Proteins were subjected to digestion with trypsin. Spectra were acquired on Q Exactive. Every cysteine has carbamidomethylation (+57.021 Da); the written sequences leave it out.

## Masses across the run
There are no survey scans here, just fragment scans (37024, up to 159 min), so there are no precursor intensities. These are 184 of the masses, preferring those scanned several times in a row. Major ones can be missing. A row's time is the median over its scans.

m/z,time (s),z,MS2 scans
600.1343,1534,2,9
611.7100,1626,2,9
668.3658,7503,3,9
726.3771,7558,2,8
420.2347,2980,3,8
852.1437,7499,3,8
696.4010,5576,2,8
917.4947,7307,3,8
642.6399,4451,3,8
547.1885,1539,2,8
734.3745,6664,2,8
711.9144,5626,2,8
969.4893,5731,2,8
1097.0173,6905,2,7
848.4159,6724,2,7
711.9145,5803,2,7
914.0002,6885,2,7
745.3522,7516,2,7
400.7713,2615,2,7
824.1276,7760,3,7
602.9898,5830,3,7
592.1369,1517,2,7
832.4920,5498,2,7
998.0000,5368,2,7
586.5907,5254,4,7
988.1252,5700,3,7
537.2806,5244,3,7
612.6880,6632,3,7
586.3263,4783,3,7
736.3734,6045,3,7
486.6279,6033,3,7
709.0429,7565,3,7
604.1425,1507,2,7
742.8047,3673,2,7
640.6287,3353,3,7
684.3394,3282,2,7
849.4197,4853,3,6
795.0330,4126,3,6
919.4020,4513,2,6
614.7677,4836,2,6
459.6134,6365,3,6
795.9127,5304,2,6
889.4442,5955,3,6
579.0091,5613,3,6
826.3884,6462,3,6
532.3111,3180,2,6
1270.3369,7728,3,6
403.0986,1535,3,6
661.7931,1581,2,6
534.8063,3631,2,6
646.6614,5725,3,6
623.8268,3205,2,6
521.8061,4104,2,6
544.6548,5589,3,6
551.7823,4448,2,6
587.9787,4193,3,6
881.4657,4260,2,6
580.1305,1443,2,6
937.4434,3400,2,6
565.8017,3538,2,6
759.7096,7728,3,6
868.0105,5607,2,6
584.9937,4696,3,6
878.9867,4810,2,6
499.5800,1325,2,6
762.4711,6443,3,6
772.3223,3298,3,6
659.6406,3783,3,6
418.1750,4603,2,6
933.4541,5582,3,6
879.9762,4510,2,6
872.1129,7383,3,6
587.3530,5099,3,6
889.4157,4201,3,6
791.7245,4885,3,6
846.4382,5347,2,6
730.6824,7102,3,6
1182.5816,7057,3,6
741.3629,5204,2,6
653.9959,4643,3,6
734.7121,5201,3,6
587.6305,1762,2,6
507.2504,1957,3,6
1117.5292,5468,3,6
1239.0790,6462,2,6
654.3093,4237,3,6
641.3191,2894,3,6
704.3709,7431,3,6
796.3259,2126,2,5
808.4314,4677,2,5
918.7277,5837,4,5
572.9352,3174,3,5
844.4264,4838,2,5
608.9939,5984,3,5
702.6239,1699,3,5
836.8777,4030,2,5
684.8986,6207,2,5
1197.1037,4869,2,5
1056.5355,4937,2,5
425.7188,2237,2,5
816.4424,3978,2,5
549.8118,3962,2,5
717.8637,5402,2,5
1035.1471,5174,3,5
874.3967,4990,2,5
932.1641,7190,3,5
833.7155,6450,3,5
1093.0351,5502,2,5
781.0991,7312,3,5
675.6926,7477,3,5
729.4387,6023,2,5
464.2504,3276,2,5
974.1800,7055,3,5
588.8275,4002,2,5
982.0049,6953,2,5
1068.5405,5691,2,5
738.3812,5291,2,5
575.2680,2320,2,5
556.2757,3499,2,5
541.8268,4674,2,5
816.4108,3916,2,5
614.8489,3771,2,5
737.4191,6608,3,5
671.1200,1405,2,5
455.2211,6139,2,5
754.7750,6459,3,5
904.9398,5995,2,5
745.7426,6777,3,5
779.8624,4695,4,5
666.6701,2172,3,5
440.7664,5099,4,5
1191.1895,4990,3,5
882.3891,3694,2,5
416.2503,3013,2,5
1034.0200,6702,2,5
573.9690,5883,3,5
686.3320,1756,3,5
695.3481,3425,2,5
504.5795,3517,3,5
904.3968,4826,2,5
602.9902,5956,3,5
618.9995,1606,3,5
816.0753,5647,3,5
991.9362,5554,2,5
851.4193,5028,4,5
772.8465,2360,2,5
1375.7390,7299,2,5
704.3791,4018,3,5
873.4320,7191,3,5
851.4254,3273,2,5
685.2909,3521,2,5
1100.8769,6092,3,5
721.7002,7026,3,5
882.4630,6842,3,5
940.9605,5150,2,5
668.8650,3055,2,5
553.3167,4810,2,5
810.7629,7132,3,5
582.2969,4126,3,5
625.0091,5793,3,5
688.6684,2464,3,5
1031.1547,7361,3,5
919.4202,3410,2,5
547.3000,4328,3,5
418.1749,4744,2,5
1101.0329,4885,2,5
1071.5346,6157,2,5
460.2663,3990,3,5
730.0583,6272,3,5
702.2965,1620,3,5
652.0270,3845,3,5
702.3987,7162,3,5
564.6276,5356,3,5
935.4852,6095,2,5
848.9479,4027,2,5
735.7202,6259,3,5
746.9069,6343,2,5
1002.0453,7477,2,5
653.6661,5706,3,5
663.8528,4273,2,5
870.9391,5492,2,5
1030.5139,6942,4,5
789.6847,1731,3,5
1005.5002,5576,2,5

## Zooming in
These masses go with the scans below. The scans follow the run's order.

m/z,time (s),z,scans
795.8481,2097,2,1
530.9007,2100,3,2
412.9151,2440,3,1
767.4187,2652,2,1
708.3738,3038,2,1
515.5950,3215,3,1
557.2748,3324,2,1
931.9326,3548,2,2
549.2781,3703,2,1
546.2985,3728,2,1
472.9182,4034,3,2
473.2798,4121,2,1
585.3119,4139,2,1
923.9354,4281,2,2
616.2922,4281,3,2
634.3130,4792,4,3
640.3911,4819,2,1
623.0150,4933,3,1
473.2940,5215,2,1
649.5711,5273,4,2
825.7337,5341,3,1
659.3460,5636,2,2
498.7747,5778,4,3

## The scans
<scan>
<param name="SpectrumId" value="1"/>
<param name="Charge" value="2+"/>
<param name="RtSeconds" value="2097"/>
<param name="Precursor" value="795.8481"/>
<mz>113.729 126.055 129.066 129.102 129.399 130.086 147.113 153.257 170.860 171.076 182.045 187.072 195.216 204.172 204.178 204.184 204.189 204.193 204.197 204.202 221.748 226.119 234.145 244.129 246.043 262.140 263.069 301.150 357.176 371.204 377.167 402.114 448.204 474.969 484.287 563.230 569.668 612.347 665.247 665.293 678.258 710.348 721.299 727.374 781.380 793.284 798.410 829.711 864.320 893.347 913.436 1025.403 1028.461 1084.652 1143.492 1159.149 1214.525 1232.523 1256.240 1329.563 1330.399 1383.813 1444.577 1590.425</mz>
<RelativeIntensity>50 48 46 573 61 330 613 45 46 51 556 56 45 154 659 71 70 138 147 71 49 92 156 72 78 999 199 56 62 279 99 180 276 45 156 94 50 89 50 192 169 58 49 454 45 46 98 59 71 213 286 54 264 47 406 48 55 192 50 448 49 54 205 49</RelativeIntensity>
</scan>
Fragment matches: 129.10 is y1-H2O; 130.09 is y1-NH3; 147.11 is y1; 187.07 is internal DA; 244.13 is y2-H2O; 262.14 is y2; 357.18 is internal DLQ; 371.20 is b3; 377.17 is y3; 448.20 is y4; 484.29 is b4; 563.23 is y5; 612.35 is b5; 678.26 is y6; 710.35 is b6-NH3; 727.37 is b6; 781.38 is b7-NH3; 793.28 is y7; 798.41 is b7; 864.32 is y8; 913.44 is b8; 1028.46 is b9; 1143.49 is b10; 1214.53 is b11; 1329.56 is b12; 1444.58 is b13
Proposed sequence: RVDLQDADDDADDK
Conf.: firm, 99%
Other possibilities: none close

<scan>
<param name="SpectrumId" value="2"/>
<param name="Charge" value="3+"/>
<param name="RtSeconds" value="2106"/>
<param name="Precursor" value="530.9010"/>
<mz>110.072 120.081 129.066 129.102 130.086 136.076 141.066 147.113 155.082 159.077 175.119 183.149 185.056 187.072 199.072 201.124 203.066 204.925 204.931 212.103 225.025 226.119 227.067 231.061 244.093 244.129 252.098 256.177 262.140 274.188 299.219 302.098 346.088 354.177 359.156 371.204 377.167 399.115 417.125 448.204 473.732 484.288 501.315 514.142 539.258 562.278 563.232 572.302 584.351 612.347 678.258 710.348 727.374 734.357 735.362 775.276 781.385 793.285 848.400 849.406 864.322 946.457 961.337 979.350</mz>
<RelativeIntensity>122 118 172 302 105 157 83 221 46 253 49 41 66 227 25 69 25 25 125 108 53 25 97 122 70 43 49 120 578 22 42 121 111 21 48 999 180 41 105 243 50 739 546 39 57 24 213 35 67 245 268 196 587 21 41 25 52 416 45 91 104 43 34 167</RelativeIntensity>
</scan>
The same neutral mass as scan 1, at another charge and at about the same time. The peaks in common include scan 1's y1, y2, y3, y4, y5, y6, y7 and y8.
Fragment matches: 120.08 is b2-NH3^2; 129.10 is y1-H2O; 130.09 is y1-NH3; 147.11 is y1; 159.08 is internal DA-CO; 187.07 is internal DA; 203.07 is internal DD-CO; 231.06 is internal DD; 244.09 is internal QD; 244.13 is y2-H2O; 256.18 is b2; 262.14 is y2; 302.10 is internal DAD; 346.09 is internal DDD; 354.18 is b3-NH3; 359.16 is y3-H2O; 371.20 is b3; 377.17 is y3; 417.13 is internal DADD; 448.20 is y4; 484.29 is b4; 563.23 is y5; 584.35 is a5; 612.35 is b5; 678.26 is y6; 710.35 is b6-NH3; 727.37 is b6; 775.28 is y7-H2O; 781.39 is b7-NH3; 793.29 is y7; 864.32 is y8; 961.34 is y9-H2O; 979.35 is y9
Proposed sequence: RVDLQDADDDADDK
Conf.: firm, 99%
Other possibilities: none close

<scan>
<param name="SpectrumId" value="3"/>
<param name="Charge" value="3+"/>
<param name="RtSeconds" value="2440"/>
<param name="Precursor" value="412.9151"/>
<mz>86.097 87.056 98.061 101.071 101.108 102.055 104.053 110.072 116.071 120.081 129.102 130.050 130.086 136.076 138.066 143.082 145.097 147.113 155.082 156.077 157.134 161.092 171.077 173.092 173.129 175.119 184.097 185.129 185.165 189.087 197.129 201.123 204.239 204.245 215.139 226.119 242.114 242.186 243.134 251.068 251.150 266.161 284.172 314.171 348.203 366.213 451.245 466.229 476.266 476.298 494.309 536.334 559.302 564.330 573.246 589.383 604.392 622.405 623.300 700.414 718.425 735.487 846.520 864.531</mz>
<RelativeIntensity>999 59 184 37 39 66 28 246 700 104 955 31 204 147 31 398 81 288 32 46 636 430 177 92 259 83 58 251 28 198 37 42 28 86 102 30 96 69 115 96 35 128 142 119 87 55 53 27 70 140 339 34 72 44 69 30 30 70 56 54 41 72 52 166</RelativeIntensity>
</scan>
Fragment matches: 86.10 is imm. L/I; 101.11 is imm. K; 102.06 is imm. E; 110.07 is imm. H; 129.10 is y1-H2O; 130.09 is y1-NH3; 147.11 is y1; 161.09 is a2; 171.08 is b2-H2O; 189.09 is b2; 242.11 is b3-H2O; 266.16 is y2-H2O; 284.17 is y2; 314.17 is internal AIE; 348.20 is internal PLH; 476.30 is y4-H2O; 494.31 is y4; 622.41 is y5; 735.49 is y6; 846.52 is y7-H2O; 864.53 is y7
Proposed sequence: STAIELKPLHK
Conf.: firm, 99%
Other possibilities: none close

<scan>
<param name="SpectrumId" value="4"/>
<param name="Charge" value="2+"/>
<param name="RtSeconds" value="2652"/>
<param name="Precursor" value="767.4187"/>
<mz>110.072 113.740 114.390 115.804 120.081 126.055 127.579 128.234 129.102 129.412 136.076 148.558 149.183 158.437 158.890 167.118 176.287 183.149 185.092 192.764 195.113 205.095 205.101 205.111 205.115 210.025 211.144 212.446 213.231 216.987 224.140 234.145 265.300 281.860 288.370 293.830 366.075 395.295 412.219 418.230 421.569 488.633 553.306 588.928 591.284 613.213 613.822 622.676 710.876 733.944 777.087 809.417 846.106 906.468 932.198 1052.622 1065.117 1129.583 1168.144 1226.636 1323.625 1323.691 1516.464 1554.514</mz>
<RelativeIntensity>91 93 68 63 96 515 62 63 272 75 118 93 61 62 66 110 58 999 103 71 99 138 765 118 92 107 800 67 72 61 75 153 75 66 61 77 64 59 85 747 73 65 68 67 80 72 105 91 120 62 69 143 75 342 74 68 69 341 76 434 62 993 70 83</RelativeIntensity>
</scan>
Fragment matches: 129.10 is y1-H2O; 167.12 is internal PP-CO; 183.15 is a2; 185.09 is internal PS; 195.11 is internal PP; 211.14 is b2; 234.15 is y2; 418.23 is y4; 613.82 is y12^2; 710.88 is y14^2; 1129.58 is y11; 1226.64 is y12; 1323.69 is y13
Proposed sequence: LPPPPTSQQGIPSSK
Conf.: good, 90%
Other possibilities: none close

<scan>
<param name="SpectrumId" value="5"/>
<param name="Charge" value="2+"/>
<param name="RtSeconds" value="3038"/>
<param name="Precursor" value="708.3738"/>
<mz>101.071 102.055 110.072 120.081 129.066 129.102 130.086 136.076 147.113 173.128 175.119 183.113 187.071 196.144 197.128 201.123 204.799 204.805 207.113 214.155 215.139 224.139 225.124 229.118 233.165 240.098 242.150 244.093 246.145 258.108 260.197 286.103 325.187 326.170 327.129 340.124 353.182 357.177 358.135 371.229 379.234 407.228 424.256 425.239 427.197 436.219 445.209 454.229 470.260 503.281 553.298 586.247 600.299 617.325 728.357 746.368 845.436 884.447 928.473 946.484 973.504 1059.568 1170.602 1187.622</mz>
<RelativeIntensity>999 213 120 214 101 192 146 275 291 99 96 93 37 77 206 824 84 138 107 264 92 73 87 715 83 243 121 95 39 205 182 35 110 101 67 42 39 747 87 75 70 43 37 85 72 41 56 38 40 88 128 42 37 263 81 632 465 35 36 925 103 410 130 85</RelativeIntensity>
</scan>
Fragment matches: 101.07 is imm. Q; 102.06 is imm. E; 129.10 is y1-H2O; 130.09 is y1-NH3; 147.11 is y1; 197.13 is internal LT-H2O; 201.12 is a2; 214.16 is internal QL-CO; 215.14 is internal LT; 229.12 is b2; 240.10 is internal EQ-H2O; 242.15 is internal QL; 244.09 is internal EN; 258.11 is internal EQ; 260.20 is y2; 340.12 is internal ENN-H2O; 357.18 is b3; 358.14 is internal ENN; 371.23 is y3-H2O; 470.26 is b4; 503.28 is y4; 553.30 is b5-H2O; 600.30 is y5-NH3; 617.33 is y5; 728.36 is y6-H2O; 746.37 is y6; 845.44 is y7; 928.47 is y8-H2O; 946.48 is y8; 1059.57 is y9; 1170.60 is y10-NH3; 1187.62 is y10
Proposed sequence: VEQLTVENNELK
Conf.: firm, 99%
Other possibilities: none close

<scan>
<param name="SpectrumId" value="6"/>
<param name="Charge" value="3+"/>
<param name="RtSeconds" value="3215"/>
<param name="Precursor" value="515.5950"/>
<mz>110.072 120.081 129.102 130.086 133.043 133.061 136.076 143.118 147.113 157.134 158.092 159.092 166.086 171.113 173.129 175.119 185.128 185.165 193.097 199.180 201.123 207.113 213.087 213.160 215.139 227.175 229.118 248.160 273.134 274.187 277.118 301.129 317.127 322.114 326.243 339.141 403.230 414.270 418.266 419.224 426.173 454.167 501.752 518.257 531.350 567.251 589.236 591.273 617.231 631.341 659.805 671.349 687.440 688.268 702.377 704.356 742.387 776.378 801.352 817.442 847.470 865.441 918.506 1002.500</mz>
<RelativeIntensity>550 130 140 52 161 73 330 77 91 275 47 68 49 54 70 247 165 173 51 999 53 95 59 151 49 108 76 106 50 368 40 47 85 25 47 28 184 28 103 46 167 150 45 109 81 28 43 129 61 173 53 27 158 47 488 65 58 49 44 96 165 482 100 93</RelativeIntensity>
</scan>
Fragment matches: 110.07 is imm. H; 136.08 is imm. Y; 158.09 is y1-NH3; 175.12 is y1; 199.18 is a2; 201.12 is internal ID-CO; 227.18 is b2; 229.12 is internal ID; 273.13 is internal HY-CO; 274.19 is y2; 301.13 is internal HY; 339.14 is internal SNH; 403.23 is y3; 454.17 is internal DSNH; 501.75 is y8^2; 518.26 is y4; 631.34 is y5; 659.81 is y11^2; 702.38 is y6; 865.44 is y7; 1002.50 is y8
Proposed sequence: LIDSNHYALDEVR
Conf.: firm, 99%
Other possibilities: none close
Probably co-isolated: LACGVIGITK [z=2] - 147.11 is y1; 185.13 is b2; 248.16 is y2; 418.27 is y4; 531.35 is y5; 687.44 is y7; 847.47 is y8; 918.51 is y9

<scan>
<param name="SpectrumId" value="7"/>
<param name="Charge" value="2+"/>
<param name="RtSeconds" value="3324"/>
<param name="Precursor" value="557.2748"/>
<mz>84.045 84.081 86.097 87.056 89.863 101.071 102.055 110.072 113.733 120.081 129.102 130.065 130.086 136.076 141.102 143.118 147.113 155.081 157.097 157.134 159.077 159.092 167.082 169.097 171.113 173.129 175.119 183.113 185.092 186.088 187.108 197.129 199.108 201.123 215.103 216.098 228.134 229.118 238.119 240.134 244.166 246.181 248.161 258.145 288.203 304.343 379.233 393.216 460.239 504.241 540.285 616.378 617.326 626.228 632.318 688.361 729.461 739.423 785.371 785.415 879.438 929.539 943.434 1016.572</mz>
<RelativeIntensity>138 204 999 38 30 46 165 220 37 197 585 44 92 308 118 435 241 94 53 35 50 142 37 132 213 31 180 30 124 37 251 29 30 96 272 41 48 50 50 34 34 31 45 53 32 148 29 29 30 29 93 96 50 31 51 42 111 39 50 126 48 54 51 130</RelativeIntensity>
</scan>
Fragment matches: 84.08 is imm. K-NH3; 87.06 is imm. N; 120.08 is imm. F; 129.10 is y1-H2O; 130.09 is y1-NH3; 143.12 is a2; 147.11 is y1; 171.11 is b2; 228.13 is b3; 246.18 is y2; 393.22 is y3; 540.29 is y4; 785.37 is y6; 879.44 is y8-CH4SO; 943.43 is y8
Proposed sequence: VAGTNMFM[Oxidation]VK
Conf.: firm, 99%
Other possibilities: none close

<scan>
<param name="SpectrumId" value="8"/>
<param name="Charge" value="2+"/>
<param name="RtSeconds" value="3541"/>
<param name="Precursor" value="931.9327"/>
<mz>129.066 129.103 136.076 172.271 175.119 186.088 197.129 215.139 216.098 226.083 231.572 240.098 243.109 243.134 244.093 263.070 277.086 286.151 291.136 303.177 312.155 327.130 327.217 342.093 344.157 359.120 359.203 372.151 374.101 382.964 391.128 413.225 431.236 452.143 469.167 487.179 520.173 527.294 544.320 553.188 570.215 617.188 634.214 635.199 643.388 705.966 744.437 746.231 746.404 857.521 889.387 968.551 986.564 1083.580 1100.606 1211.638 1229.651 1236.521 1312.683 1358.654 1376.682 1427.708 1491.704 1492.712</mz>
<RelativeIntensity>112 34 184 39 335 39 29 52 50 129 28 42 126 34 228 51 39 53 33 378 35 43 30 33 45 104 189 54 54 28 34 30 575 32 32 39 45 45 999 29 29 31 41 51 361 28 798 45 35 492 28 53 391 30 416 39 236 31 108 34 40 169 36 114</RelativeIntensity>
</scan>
Fragment matches: 129.07 is b2; 175.12 is y1; 186.09 is internal AN; 197.13 is internal LT-H2O; 215.14 is internal LT; 216.10 is internal NE-CO; 226.08 is b3-NH3; 243.11 is b3; 243.13 is internal EL; 244.09 is internal NE; 263.07 is internal DM[Oxidation]; 277.09 is internal M[Oxidation]E; 286.15 is y2-NH3; 303.18 is y2; 344.16 is a4; 359.12 is internal NED; 372.15 is b4; 391.13 is internal M[Oxidation]EN; 413.23 is y3-H2O; 431.24 is y3; 469.17 is b5-H2O; 487.18 is b5; 520.17 is internal M[Oxidation]ENE; 527.29 is y4-NH3; 544.32 is y4; 570.22 is b6-CH4SO; 617.19 is b6-NH3; 634.21 is b6; 643.39 is y5; 744.44 is y6; 746.23 is b7-NH3; 857.52 is y7; 968.55 is y8-H2O; 986.56 is y8; 1083.58 is y9-NH3; 1100.61 is y9; 1211.64 is y10-H2O; 1229.65 is y10; 1312.68 is y11-CH4SO; 1376.68 is y11; 1427.71 is y12-CH4SO; 1491.70 is y12
Proposed sequence: GANEDM[Oxidation]ENELTVLQQR
Conf.: firm, 99%
Other possibilities: none close

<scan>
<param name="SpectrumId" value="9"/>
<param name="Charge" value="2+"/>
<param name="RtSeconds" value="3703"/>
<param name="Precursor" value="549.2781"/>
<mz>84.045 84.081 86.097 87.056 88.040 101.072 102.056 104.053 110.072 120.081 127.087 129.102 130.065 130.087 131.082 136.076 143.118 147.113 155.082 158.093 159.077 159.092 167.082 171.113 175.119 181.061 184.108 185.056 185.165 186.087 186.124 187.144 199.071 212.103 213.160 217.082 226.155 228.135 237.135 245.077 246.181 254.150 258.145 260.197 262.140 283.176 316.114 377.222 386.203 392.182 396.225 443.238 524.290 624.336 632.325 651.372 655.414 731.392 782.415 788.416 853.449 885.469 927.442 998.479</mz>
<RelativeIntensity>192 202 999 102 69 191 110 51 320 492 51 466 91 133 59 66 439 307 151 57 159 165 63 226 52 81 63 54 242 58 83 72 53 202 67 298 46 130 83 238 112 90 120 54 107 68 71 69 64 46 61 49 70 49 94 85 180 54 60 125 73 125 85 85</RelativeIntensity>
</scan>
Against scan 7, this peptide measures about 15.99 Da lighter. The peaks in common include scan 7's b2, b3, y1 and y2. Shifted by that mass: that scan's y3 to 377.22, y4 to 524.29, y8 to 927.44.
Fragment matches: 84.08 is imm. K-NH3; 87.06 is imm. N; 104.05 is imm. M; 120.08 is imm. F; 129.10 is y1-H2O; 130.09 is y1-NH3; 143.12 is a2; 147.11 is y1; 171.11 is b2; 228.14 is b3; 246.18 is y2; 377.22 is y3; 524.29 is y4; 927.44 is y8; 998.48 is y9
Proposed sequence: VAGTNMFMVK
Conf.: firm, 99%
Other possibilities: none close

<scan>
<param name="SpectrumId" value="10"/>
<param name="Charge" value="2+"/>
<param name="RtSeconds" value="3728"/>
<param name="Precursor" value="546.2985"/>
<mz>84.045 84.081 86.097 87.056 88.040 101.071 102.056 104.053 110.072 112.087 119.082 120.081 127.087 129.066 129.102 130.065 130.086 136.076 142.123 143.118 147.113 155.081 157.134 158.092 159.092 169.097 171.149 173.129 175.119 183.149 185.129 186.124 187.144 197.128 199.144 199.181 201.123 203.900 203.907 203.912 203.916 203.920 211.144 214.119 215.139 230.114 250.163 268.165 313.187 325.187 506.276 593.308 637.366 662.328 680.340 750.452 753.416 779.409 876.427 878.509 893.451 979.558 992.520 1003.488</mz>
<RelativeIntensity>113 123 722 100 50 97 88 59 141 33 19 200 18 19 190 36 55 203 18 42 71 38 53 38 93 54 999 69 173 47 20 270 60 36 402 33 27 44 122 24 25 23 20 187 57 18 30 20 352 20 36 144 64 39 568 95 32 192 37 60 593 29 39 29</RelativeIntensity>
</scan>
Fragment matches: none
Proposed sequence: unassigned

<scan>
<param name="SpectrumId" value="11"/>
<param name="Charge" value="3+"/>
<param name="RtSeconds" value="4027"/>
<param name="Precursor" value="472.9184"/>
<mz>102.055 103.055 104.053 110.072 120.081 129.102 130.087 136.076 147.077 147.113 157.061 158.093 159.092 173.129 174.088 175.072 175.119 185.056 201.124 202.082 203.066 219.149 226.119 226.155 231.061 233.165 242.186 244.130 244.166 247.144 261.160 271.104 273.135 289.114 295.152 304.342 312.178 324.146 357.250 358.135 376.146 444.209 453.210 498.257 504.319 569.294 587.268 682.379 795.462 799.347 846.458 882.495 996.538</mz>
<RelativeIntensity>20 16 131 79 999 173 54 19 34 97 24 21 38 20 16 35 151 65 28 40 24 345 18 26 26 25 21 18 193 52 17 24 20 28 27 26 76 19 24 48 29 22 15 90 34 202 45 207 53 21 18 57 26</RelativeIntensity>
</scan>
Fragment matches: 110.07 is imm. H; 120.08 is imm. F; 147.08 is internal SS-CO; 157.06 is internal SS-H2O; 158.09 is y1-NH3; 159.09 is imm. W; 173.13 is internal SL-CO; 174.09 is internal SN-CO; 175.07 is internal SS; 175.12 is y1; 201.12 is internal SL; 202.08 is internal SN; 219.15 is a2; 247.14 is b2; 271.10 is internal SSN-H2O; 289.11 is internal SSN; 295.15 is y2-NH3; 312.18 is y2; 324.15 is internal WH; 376.15 is internal SSNS; 498.26 is y3; 569.29 is y4; 682.38 is y5; 795.46 is y6; 882.50 is y7; 996.54 is y8
Proposed sequence: FVSSNSLLAWHR
Conf.: firm, 99%
Other possibilities: none close

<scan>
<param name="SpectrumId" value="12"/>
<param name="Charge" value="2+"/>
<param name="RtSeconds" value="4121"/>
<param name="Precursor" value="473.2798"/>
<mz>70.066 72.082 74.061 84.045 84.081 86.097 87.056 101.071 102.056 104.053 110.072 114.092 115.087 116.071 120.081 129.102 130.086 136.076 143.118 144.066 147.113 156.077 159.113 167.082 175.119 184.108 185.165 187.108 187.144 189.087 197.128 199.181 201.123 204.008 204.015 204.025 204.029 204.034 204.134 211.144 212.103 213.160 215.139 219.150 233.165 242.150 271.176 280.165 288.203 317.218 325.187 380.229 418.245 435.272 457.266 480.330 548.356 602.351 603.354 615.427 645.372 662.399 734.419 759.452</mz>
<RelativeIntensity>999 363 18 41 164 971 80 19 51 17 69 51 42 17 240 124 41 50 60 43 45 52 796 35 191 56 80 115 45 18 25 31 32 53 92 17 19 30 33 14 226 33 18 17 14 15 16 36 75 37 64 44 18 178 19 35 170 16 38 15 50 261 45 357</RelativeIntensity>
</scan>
Fragment matches: 70.07 is imm. P; 72.08 is imm. V; 86.10 is imm. L/I; 87.06 is imm. N; 120.08 is imm. F; 159.11 is a2; 175.12 is y1; 184.11 is internal PN-CO; 187.11 is b2; 197.13 is internal VP; 212.10 is internal PN; 271.18 is y2-NH3; 288.20 is y2; 325.19 is internal PNI; 380.23 is y6^2; 418.25 is y3-NH3; 435.27 is y3; 548.36 is y4; 645.37 is y5-NH3; 662.40 is y5; 759.45 is y6
Proposed sequence: SVPNIFIR
Conf.: firm, 99%
Other possibilities: none close

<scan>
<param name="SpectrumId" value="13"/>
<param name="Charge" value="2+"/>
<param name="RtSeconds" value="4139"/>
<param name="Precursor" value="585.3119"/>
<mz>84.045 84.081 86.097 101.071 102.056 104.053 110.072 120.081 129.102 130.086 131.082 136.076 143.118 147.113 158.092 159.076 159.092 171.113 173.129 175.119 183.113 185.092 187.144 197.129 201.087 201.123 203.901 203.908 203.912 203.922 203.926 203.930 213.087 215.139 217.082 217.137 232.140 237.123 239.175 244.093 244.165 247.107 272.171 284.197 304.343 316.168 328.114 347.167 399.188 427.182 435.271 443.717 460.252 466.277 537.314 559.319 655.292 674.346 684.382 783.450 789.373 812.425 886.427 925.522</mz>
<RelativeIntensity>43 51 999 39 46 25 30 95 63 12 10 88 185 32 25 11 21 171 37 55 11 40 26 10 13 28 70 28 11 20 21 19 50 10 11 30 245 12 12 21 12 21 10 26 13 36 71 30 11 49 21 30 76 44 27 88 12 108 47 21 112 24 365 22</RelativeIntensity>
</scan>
Fragment matches: 86.10 is imm. L/I; 143.12 is a2; 158.09 is y1-NH3; 171.11 is b2; 175.12 is y1; 185.09 is internal PD-CO; 213.09 is internal PD; 232.14 is y2; 284.20 is b3; 328.11 is internal PDD; 347.17 is y3; 427.18 is internal PDDV; 443.72 is y8^2; 460.25 is y4; 559.32 is y5; 655.29 is internal PDDVID; 674.35 is y6; 789.37 is y7; 886.43 is y8
Proposed sequence: GIIPDDVIDGR
Conf.: firm, 99%
Other possibilities: none close

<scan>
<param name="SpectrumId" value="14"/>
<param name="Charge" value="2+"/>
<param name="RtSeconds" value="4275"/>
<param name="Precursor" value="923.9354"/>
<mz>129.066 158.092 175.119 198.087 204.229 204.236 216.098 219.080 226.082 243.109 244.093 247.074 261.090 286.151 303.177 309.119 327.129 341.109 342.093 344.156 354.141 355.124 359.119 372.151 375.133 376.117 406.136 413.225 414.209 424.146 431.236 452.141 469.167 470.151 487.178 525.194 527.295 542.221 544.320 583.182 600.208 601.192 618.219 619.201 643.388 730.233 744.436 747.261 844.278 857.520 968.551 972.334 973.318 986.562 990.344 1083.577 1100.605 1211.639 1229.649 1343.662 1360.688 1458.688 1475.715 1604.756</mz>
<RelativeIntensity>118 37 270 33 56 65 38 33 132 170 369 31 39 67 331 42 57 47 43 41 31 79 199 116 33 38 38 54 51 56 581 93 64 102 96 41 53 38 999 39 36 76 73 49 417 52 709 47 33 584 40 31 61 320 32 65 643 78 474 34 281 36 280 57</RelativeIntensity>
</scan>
Against scan 8, this peptide measures about 15.99 Da lighter. The peaks in common include that scan's y3, y4, y5, y6, y7, y8, y9 and y10. Moved by the same mass: that scan's b6 to 618.22, y11 to 1360.69, y12 to 1475.72.
Fragment matches: 129.07 is b2; 158.09 is y1-NH3; 175.12 is y1; 216.10 is internal NE-CO; 219.08 is internal DM-CO; 226.08 is b3-NH3; 243.11 is b3; 244.09 is internal NE; 247.07 is internal DM; 261.09 is internal ME; 286.15 is y2-NH3; 303.18 is y2; 341.11 is internal NED-H2O; 344.16 is a4; 354.14 is b4-H2O; 355.12 is b4-NH3; 359.12 is internal NED; 372.15 is b4; 375.13 is internal MEN; 376.12 is internal EDM; 413.23 is y3-H2O; 414.21 is y3-NH3; 431.24 is y3; 469.17 is b5-H2O; 470.15 is b5-NH3; 487.18 is b5; 527.30 is y4-NH3; 544.32 is y4; 600.21 is b6-H2O; 601.19 is b6-NH3; 618.22 is b6; 643.39 is y5; 730.23 is b7-NH3; 744.44 is y6; 747.26 is b7; 844.28 is b8-NH3; 857.52 is y7; 968.55 is y8-H2O; 972.33 is b9-H2O; 973.32 is b9-NH3; 986.56 is y8; 990.34 is b9; 1083.58 is y9-NH3; 1100.61 is y9; 1211.64 is y10-H2O; 1229.65 is y10; 1343.66 is y11-NH3; 1360.69 is y11; 1458.69 is y12-NH3; 1475.72 is y12; 1604.76 is y13
Proposed sequence: GANEDMENELTVLQQR
Conf.: firm, 99%
Other possibilities: none close

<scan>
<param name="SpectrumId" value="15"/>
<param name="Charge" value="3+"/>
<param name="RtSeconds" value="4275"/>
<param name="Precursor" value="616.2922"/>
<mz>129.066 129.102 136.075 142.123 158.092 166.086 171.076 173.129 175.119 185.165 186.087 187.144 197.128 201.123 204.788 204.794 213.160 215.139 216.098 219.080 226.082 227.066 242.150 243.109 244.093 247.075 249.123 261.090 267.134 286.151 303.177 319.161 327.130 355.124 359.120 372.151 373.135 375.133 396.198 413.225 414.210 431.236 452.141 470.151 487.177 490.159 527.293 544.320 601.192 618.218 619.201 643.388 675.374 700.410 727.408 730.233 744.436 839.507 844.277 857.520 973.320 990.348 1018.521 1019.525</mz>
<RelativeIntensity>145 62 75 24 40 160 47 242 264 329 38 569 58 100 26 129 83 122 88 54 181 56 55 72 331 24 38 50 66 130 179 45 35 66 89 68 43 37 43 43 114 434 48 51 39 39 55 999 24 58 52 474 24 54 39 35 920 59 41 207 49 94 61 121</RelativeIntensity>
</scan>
The same neutral mass as scan 14, at another charge and at about the same time. Recurring here: that scan's b9, y1, y2, y3, y4, y5, y6 and y7.
Fragment matches: 129.07 is b2; 158.09 is y1-NH3; 173.13 is internal TV-CO; 175.12 is y1; 185.17 is internal VL-CO; 186.09 is internal AN; 187.14 is internal LT-CO; 197.13 is internal LT-H2O; 201.12 is internal TV; 213.16 is internal VL; 215.14 is internal LT; 216.10 is internal NE-CO; 219.08 is internal DM-CO; 226.08 is b3-NH3; 242.15 is internal LQ; 243.11 is b3; 244.09 is internal NE; 247.08 is internal DM; 261.09 is internal ME; 286.15 is y2-NH3; 303.18 is y2; 355.12 is b4-NH3; 359.12 is internal NED; 372.15 is b4; 373.14 is internal ENE; 375.13 is internal MEN; 413.23 is y3-H2O; 414.21 is y3-NH3; 431.24 is y3; 470.15 is b5-NH3; 487.18 is b5; 490.16 is internal NEDM; 527.29 is y4-NH3; 544.32 is y4; 601.19 is b6-NH3; 618.22 is b6; 643.39 is y5; 727.41 is y6-NH3; 730.23 is b7-NH3; 744.44 is y6; 839.51 is y7-H2O; 844.28 is b8-NH3; 857.52 is y7; 973.32 is b9-NH3; 990.35 is b9
Proposed sequence: GANEDMENELTVLQQR
Conf.: firm, 99%
Other possibilities: none close

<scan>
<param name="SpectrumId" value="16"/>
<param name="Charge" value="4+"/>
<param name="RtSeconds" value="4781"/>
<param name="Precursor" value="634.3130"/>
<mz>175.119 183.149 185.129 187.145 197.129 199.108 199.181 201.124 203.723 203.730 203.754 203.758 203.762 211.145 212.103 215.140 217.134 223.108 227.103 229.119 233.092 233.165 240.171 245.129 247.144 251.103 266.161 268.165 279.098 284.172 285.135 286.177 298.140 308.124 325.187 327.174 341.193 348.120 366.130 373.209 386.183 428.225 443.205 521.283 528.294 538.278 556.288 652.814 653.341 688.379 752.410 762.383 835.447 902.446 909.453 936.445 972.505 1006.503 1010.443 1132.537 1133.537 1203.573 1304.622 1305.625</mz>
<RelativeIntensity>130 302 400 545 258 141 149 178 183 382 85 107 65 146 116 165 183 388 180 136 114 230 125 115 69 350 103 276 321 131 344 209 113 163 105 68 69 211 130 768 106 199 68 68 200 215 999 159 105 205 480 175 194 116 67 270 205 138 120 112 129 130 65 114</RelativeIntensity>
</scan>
Fragment matches: 266.16 is y2-H2O; 268.17 is internal GLP; 284.17 is y2; 285.14 is b2; 286.18 is internal ITA; 327.17 is b6^2; 341.19 is y3; 348.12 is internal YDS-H2O; 366.13 is internal YDS; 373.21 is internal SITA; 386.18 is b3; 428.23 is y4; 443.21 is b4; 528.29 is a5; 538.28 is b5-H2O; 556.29 is b5; 652.81 is y11^2; 653.34 is b6; 688.38 is y6; 752.41 is b7; 835.45 is y7; 972.51 is y8; 1132.54 is y9; 1133.54 is y9 M+1; 1203.57 is y10; 1304.62 is y11
Proposed sequence: FHTGLPVYDSITACHFFISGHK
Conf.: firm, 99%
Other possibilities: none close

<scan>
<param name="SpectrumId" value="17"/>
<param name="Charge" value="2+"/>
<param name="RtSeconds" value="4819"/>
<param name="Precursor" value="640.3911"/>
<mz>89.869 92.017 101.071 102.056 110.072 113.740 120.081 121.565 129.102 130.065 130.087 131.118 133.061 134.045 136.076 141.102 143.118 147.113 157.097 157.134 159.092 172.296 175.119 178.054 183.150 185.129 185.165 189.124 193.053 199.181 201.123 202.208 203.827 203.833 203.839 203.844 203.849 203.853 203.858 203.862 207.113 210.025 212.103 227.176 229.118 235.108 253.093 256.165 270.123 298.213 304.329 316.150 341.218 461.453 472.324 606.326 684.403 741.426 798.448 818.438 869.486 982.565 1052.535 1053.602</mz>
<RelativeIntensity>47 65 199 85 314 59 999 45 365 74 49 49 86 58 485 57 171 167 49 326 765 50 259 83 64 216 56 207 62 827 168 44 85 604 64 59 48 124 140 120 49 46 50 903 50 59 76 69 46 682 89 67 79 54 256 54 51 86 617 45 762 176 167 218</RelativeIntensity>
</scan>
Fragment matches: 175.12 is y1; 199.18 is a2; 212.10 is internal GGP; 227.18 is b2; 256.17 is internal AIA; 298.21 is b3; 472.32 is y4; 684.40 is y6; 741.43 is y7; 798.45 is y8; 869.49 is y9; 982.57 is y10; 1053.60 is y11
Proposed sequence: LLAIAGGPDLLAR
Conf.: firm, 99%
Other possibilities: none close

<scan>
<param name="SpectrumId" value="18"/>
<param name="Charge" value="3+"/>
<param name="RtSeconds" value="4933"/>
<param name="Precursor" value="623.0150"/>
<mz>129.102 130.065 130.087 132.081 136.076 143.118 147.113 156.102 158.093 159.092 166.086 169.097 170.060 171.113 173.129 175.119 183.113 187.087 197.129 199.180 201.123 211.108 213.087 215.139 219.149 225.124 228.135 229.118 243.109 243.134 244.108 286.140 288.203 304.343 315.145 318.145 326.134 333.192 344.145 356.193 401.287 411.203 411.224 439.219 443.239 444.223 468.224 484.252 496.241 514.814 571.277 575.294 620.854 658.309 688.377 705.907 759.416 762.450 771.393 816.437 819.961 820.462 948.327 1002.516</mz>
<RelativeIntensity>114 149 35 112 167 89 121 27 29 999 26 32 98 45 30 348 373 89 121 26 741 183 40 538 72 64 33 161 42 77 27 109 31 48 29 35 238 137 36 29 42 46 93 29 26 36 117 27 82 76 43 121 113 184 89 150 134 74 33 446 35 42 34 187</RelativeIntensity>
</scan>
Fragment matches: 158.09 is y1-NH3; 175.12 is y1; 201.12 is a2; 211.11 is b2-H2O; 229.12 is b2; 286.14 is internal DIG; 288.20 is y2; 326.13 is b3-H2O; 344.15 is b3; 401.29 is y3; 439.22 is b4-H2O; 496.24 is b5-H2O; 514.81 is y9^2; 620.85 is y11^2; 705.91 is y13^2; 762.45 is y14^2; 819.96 is y15^2; 820.46 is y15^2 M+1
Proposed sequence: EVDIGIPDATGRLEILR
Conf.: firm, 99%
Other possibilities: none close
Probably co-isolated: ELWGALNQWK [z=2] - 147.11 is y1; 243.13 is b2; 333.19 is y2; 575.29 is y4; 688.38 is y5; 759.42 is y6; 816.44 is y7; 1002.52 is y8

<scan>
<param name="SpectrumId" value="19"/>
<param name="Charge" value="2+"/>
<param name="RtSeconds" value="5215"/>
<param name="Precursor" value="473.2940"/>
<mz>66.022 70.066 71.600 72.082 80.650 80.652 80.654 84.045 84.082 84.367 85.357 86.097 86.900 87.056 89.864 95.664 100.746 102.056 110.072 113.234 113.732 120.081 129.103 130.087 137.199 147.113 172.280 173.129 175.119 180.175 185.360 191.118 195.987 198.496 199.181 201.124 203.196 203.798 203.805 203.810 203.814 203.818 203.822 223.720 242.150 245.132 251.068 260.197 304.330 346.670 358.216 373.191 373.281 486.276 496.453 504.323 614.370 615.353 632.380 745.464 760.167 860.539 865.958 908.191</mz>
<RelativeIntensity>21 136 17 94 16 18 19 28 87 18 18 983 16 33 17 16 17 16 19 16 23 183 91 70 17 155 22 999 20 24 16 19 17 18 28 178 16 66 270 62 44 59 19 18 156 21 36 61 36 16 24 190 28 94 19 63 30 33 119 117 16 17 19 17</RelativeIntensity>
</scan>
Fragment matches: 84.05 is imm. Q-NH3; 84.08 is imm. K-NH3; 86.10 is imm. L/I; 129.10 is y1-H2O; 130.09 is y1-NH3; 147.11 is y1; 173.13 is a2; 201.12 is b2; 242.15 is internal IQ; 245.13 is internal ML; 260.20 is y2; 358.22 is internal MLI; 373.19 is internal IQM; 373.28 is y3; 486.28 is internal LIQM; 504.32 is y4; 615.35 is y5-NH3; 632.38 is y5; 745.46 is y6
Proposed sequence: SLIQMLIK
Conf.: good, 95%
Other possibilities: none close

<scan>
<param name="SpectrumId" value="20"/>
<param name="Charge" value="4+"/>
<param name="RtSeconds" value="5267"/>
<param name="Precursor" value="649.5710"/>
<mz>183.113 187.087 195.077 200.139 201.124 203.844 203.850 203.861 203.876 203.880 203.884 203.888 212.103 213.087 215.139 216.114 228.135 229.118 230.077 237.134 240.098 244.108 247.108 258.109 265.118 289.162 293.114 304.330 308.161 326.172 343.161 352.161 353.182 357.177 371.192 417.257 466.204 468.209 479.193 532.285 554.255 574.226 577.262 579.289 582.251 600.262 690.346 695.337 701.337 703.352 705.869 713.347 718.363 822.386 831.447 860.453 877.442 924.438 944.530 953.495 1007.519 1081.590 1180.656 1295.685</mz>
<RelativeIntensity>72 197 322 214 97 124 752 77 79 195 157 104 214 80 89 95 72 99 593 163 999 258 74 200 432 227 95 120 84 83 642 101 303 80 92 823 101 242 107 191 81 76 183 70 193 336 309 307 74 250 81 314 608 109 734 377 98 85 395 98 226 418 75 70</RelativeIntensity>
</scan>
Fragment matches: 200.14 is internal NL-CO; 201.12 is internal LD-CO; 216.11 is internal GW-CO; 228.14 is internal NL; 229.12 is internal LD; 230.08 is internal DN; 237.13 is internal VH; 240.10 is b2-H2O; 244.11 is internal GW; 258.11 is b2; 343.16 is internal LDN; 352.16 is internal DVH; 353.18 is b3-H2O; 357.18 is internal QLD; 371.19 is b3; 417.26 is y3; 466.20 is internal NDVH; 468.21 is b4-H2O; 532.29 is y4; 582.25 is b5-H2O; 600.26 is b5; 695.34 is b6-H2O; 701.34 is y5-NH3; 713.35 is b6; 718.36 is y5; 831.45 is y6; 877.44 is y14^2; 944.53 is y7; 1081.59 is y8; 1180.66 is y9; 1295.69 is y10
Proposed sequence: EQLDNLETGWNDVHILWDNRK
Conf.: firm, 99%
Other possibilities: none close

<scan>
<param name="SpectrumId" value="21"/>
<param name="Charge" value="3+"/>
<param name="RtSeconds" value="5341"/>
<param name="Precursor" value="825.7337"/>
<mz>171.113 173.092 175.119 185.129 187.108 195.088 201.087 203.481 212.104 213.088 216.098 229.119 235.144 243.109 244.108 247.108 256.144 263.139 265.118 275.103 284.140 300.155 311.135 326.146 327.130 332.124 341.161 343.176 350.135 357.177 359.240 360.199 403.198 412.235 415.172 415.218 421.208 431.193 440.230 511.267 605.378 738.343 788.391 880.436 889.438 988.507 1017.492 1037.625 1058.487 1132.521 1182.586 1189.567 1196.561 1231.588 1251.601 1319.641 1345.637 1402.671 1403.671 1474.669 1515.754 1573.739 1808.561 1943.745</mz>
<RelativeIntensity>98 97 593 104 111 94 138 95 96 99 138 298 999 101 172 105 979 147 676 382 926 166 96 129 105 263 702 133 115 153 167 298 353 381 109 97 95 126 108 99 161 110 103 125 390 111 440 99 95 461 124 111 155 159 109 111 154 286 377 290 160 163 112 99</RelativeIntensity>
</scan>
Fragment matches: 175.12 is y1; 235.14 is a2; 263.14 is b2; 300.16 is internal VAE; 341.16 is internal PWG; 343.18 is internal WGV; 357.18 is internal GVAE; 359.24 is y3; 440.23 is internal PWGV; 511.27 is internal PWGVA; 605.38 is y5; 880.44 is y7; 1017.49 is y8; 1132.52 is y9; 1231.59 is y10; 1345.64 is y11; 1474.67 is y12; 1573.74 is y13
Proposed sequence: VYPWGVAEVENVDHCDFVALR
Conf.: firm, 99%
Other possibilities: none close

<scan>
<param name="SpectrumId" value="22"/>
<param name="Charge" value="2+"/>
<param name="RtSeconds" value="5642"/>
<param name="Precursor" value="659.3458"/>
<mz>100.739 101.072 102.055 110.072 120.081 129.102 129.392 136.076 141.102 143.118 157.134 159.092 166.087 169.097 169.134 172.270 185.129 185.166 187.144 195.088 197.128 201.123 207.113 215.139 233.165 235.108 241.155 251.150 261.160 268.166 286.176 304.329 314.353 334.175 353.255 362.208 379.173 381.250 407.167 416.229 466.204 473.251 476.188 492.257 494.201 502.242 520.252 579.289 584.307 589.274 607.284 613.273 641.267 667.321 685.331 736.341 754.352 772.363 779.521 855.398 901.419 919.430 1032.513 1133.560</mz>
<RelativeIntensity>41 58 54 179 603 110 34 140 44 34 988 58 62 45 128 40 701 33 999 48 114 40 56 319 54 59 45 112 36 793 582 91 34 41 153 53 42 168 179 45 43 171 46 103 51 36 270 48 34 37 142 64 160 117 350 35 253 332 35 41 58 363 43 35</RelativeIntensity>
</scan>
Fragment matches: 110.07 is imm. H; 120.08 is imm. F; 157.13 is a2; 166.09 is y1; 185.13 is b2; 187.14 is internal IT-CO; 195.09 is internal GH; 197.13 is internal IT-H2O; 207.11 is internal FS-CO; 215.14 is internal IT; 235.11 is internal FS; 251.15 is internal HL; 261.16 is y2-H2O; 268.17 is b3-H2O; 286.18 is b3; 362.21 is internal TIF; 381.25 is b4-H2O; 407.17 is internal PDGH; 416.23 is y3; 473.25 is y4; 520.25 is internal PDGHL; 667.32 is y6-H2O; 685.33 is y6; 754.35 is y7-H2O; 772.36 is y7; 901.42 is y8-H2O; 919.43 is y8; 1032.51 is y9; 1133.56 is y10
Proposed sequence: AITIFSPDGHLF
Conf.: firm, 99%
Other possibilities: none close

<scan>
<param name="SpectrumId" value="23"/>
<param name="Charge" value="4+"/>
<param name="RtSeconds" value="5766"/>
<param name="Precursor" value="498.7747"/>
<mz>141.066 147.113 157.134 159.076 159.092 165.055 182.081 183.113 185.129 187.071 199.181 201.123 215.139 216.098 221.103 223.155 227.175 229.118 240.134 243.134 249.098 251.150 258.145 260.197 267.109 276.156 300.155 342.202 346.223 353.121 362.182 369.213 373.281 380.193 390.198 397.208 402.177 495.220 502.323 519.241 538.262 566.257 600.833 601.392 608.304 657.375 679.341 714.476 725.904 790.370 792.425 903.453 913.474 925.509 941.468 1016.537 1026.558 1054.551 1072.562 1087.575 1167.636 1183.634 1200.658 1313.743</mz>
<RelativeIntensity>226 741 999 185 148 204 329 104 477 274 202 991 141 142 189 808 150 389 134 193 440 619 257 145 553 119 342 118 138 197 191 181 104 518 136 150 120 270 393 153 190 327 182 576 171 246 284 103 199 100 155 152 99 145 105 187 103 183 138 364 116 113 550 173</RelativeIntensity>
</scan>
Fragment matches: 147.11 is y1; 157.13 is a2; 185.13 is b2; 258.15 is y2-H2O; 276.16 is y2; 300.16 is b3; 362.18 is internal LEH-H2O; 380.19 is internal LEH; 390.20 is y3; 495.22 is internal DLEH; 519.24 is y4; 600.83 is y10^2; 657.38 is y11^2; 679.34 is b6; 725.90 is y12^2; 790.37 is y6; 792.43 is b7; 903.45 is y7; 1016.54 is y8; 1087.58 is y9; 1183.63 is y10-NH3; 1200.66 is y10; 1313.74 is y11
Proposed sequence: IADLEHILALLRDENEK
Conf.: firm, 99%
Other possibilities: none close

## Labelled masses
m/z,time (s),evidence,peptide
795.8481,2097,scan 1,RVDLQDADDDADDK
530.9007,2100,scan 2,RVDLQDADDDADDK
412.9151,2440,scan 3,STAIELKPLHK
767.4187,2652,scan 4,LPPPPTSQQGIPSSK
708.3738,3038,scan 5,VEQLTVENNELK
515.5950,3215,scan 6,LIDSNHYALDEVR
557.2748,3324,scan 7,VAGTNMFM[Oxidation]VK
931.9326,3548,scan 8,GANEDM[Oxidation]ENELTVLQQR
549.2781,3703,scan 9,VAGTNMFMVK
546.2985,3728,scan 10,unlabelled
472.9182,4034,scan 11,FVSSNSLLAWHR
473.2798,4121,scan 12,SVPNIFIR
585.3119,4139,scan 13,GIIPDDVIDGR
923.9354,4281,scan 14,GANEDMENELTVLQQR
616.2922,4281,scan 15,GANEDMENELTVLQQR
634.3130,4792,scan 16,FHTGLPVYDSITACHFFISGHK
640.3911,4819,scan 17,LLAIAGGPDLLAR
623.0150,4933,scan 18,EVDIGIPDATGRLEILR
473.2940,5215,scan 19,SLIQMLIK
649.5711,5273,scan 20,EQLDNLETGWNDVHILWDNRK
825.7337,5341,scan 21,VYPWGVAEVENVDHCDFVALR
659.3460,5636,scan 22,AITIFSPDGHLF
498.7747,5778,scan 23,IADLEHILALLRDENEK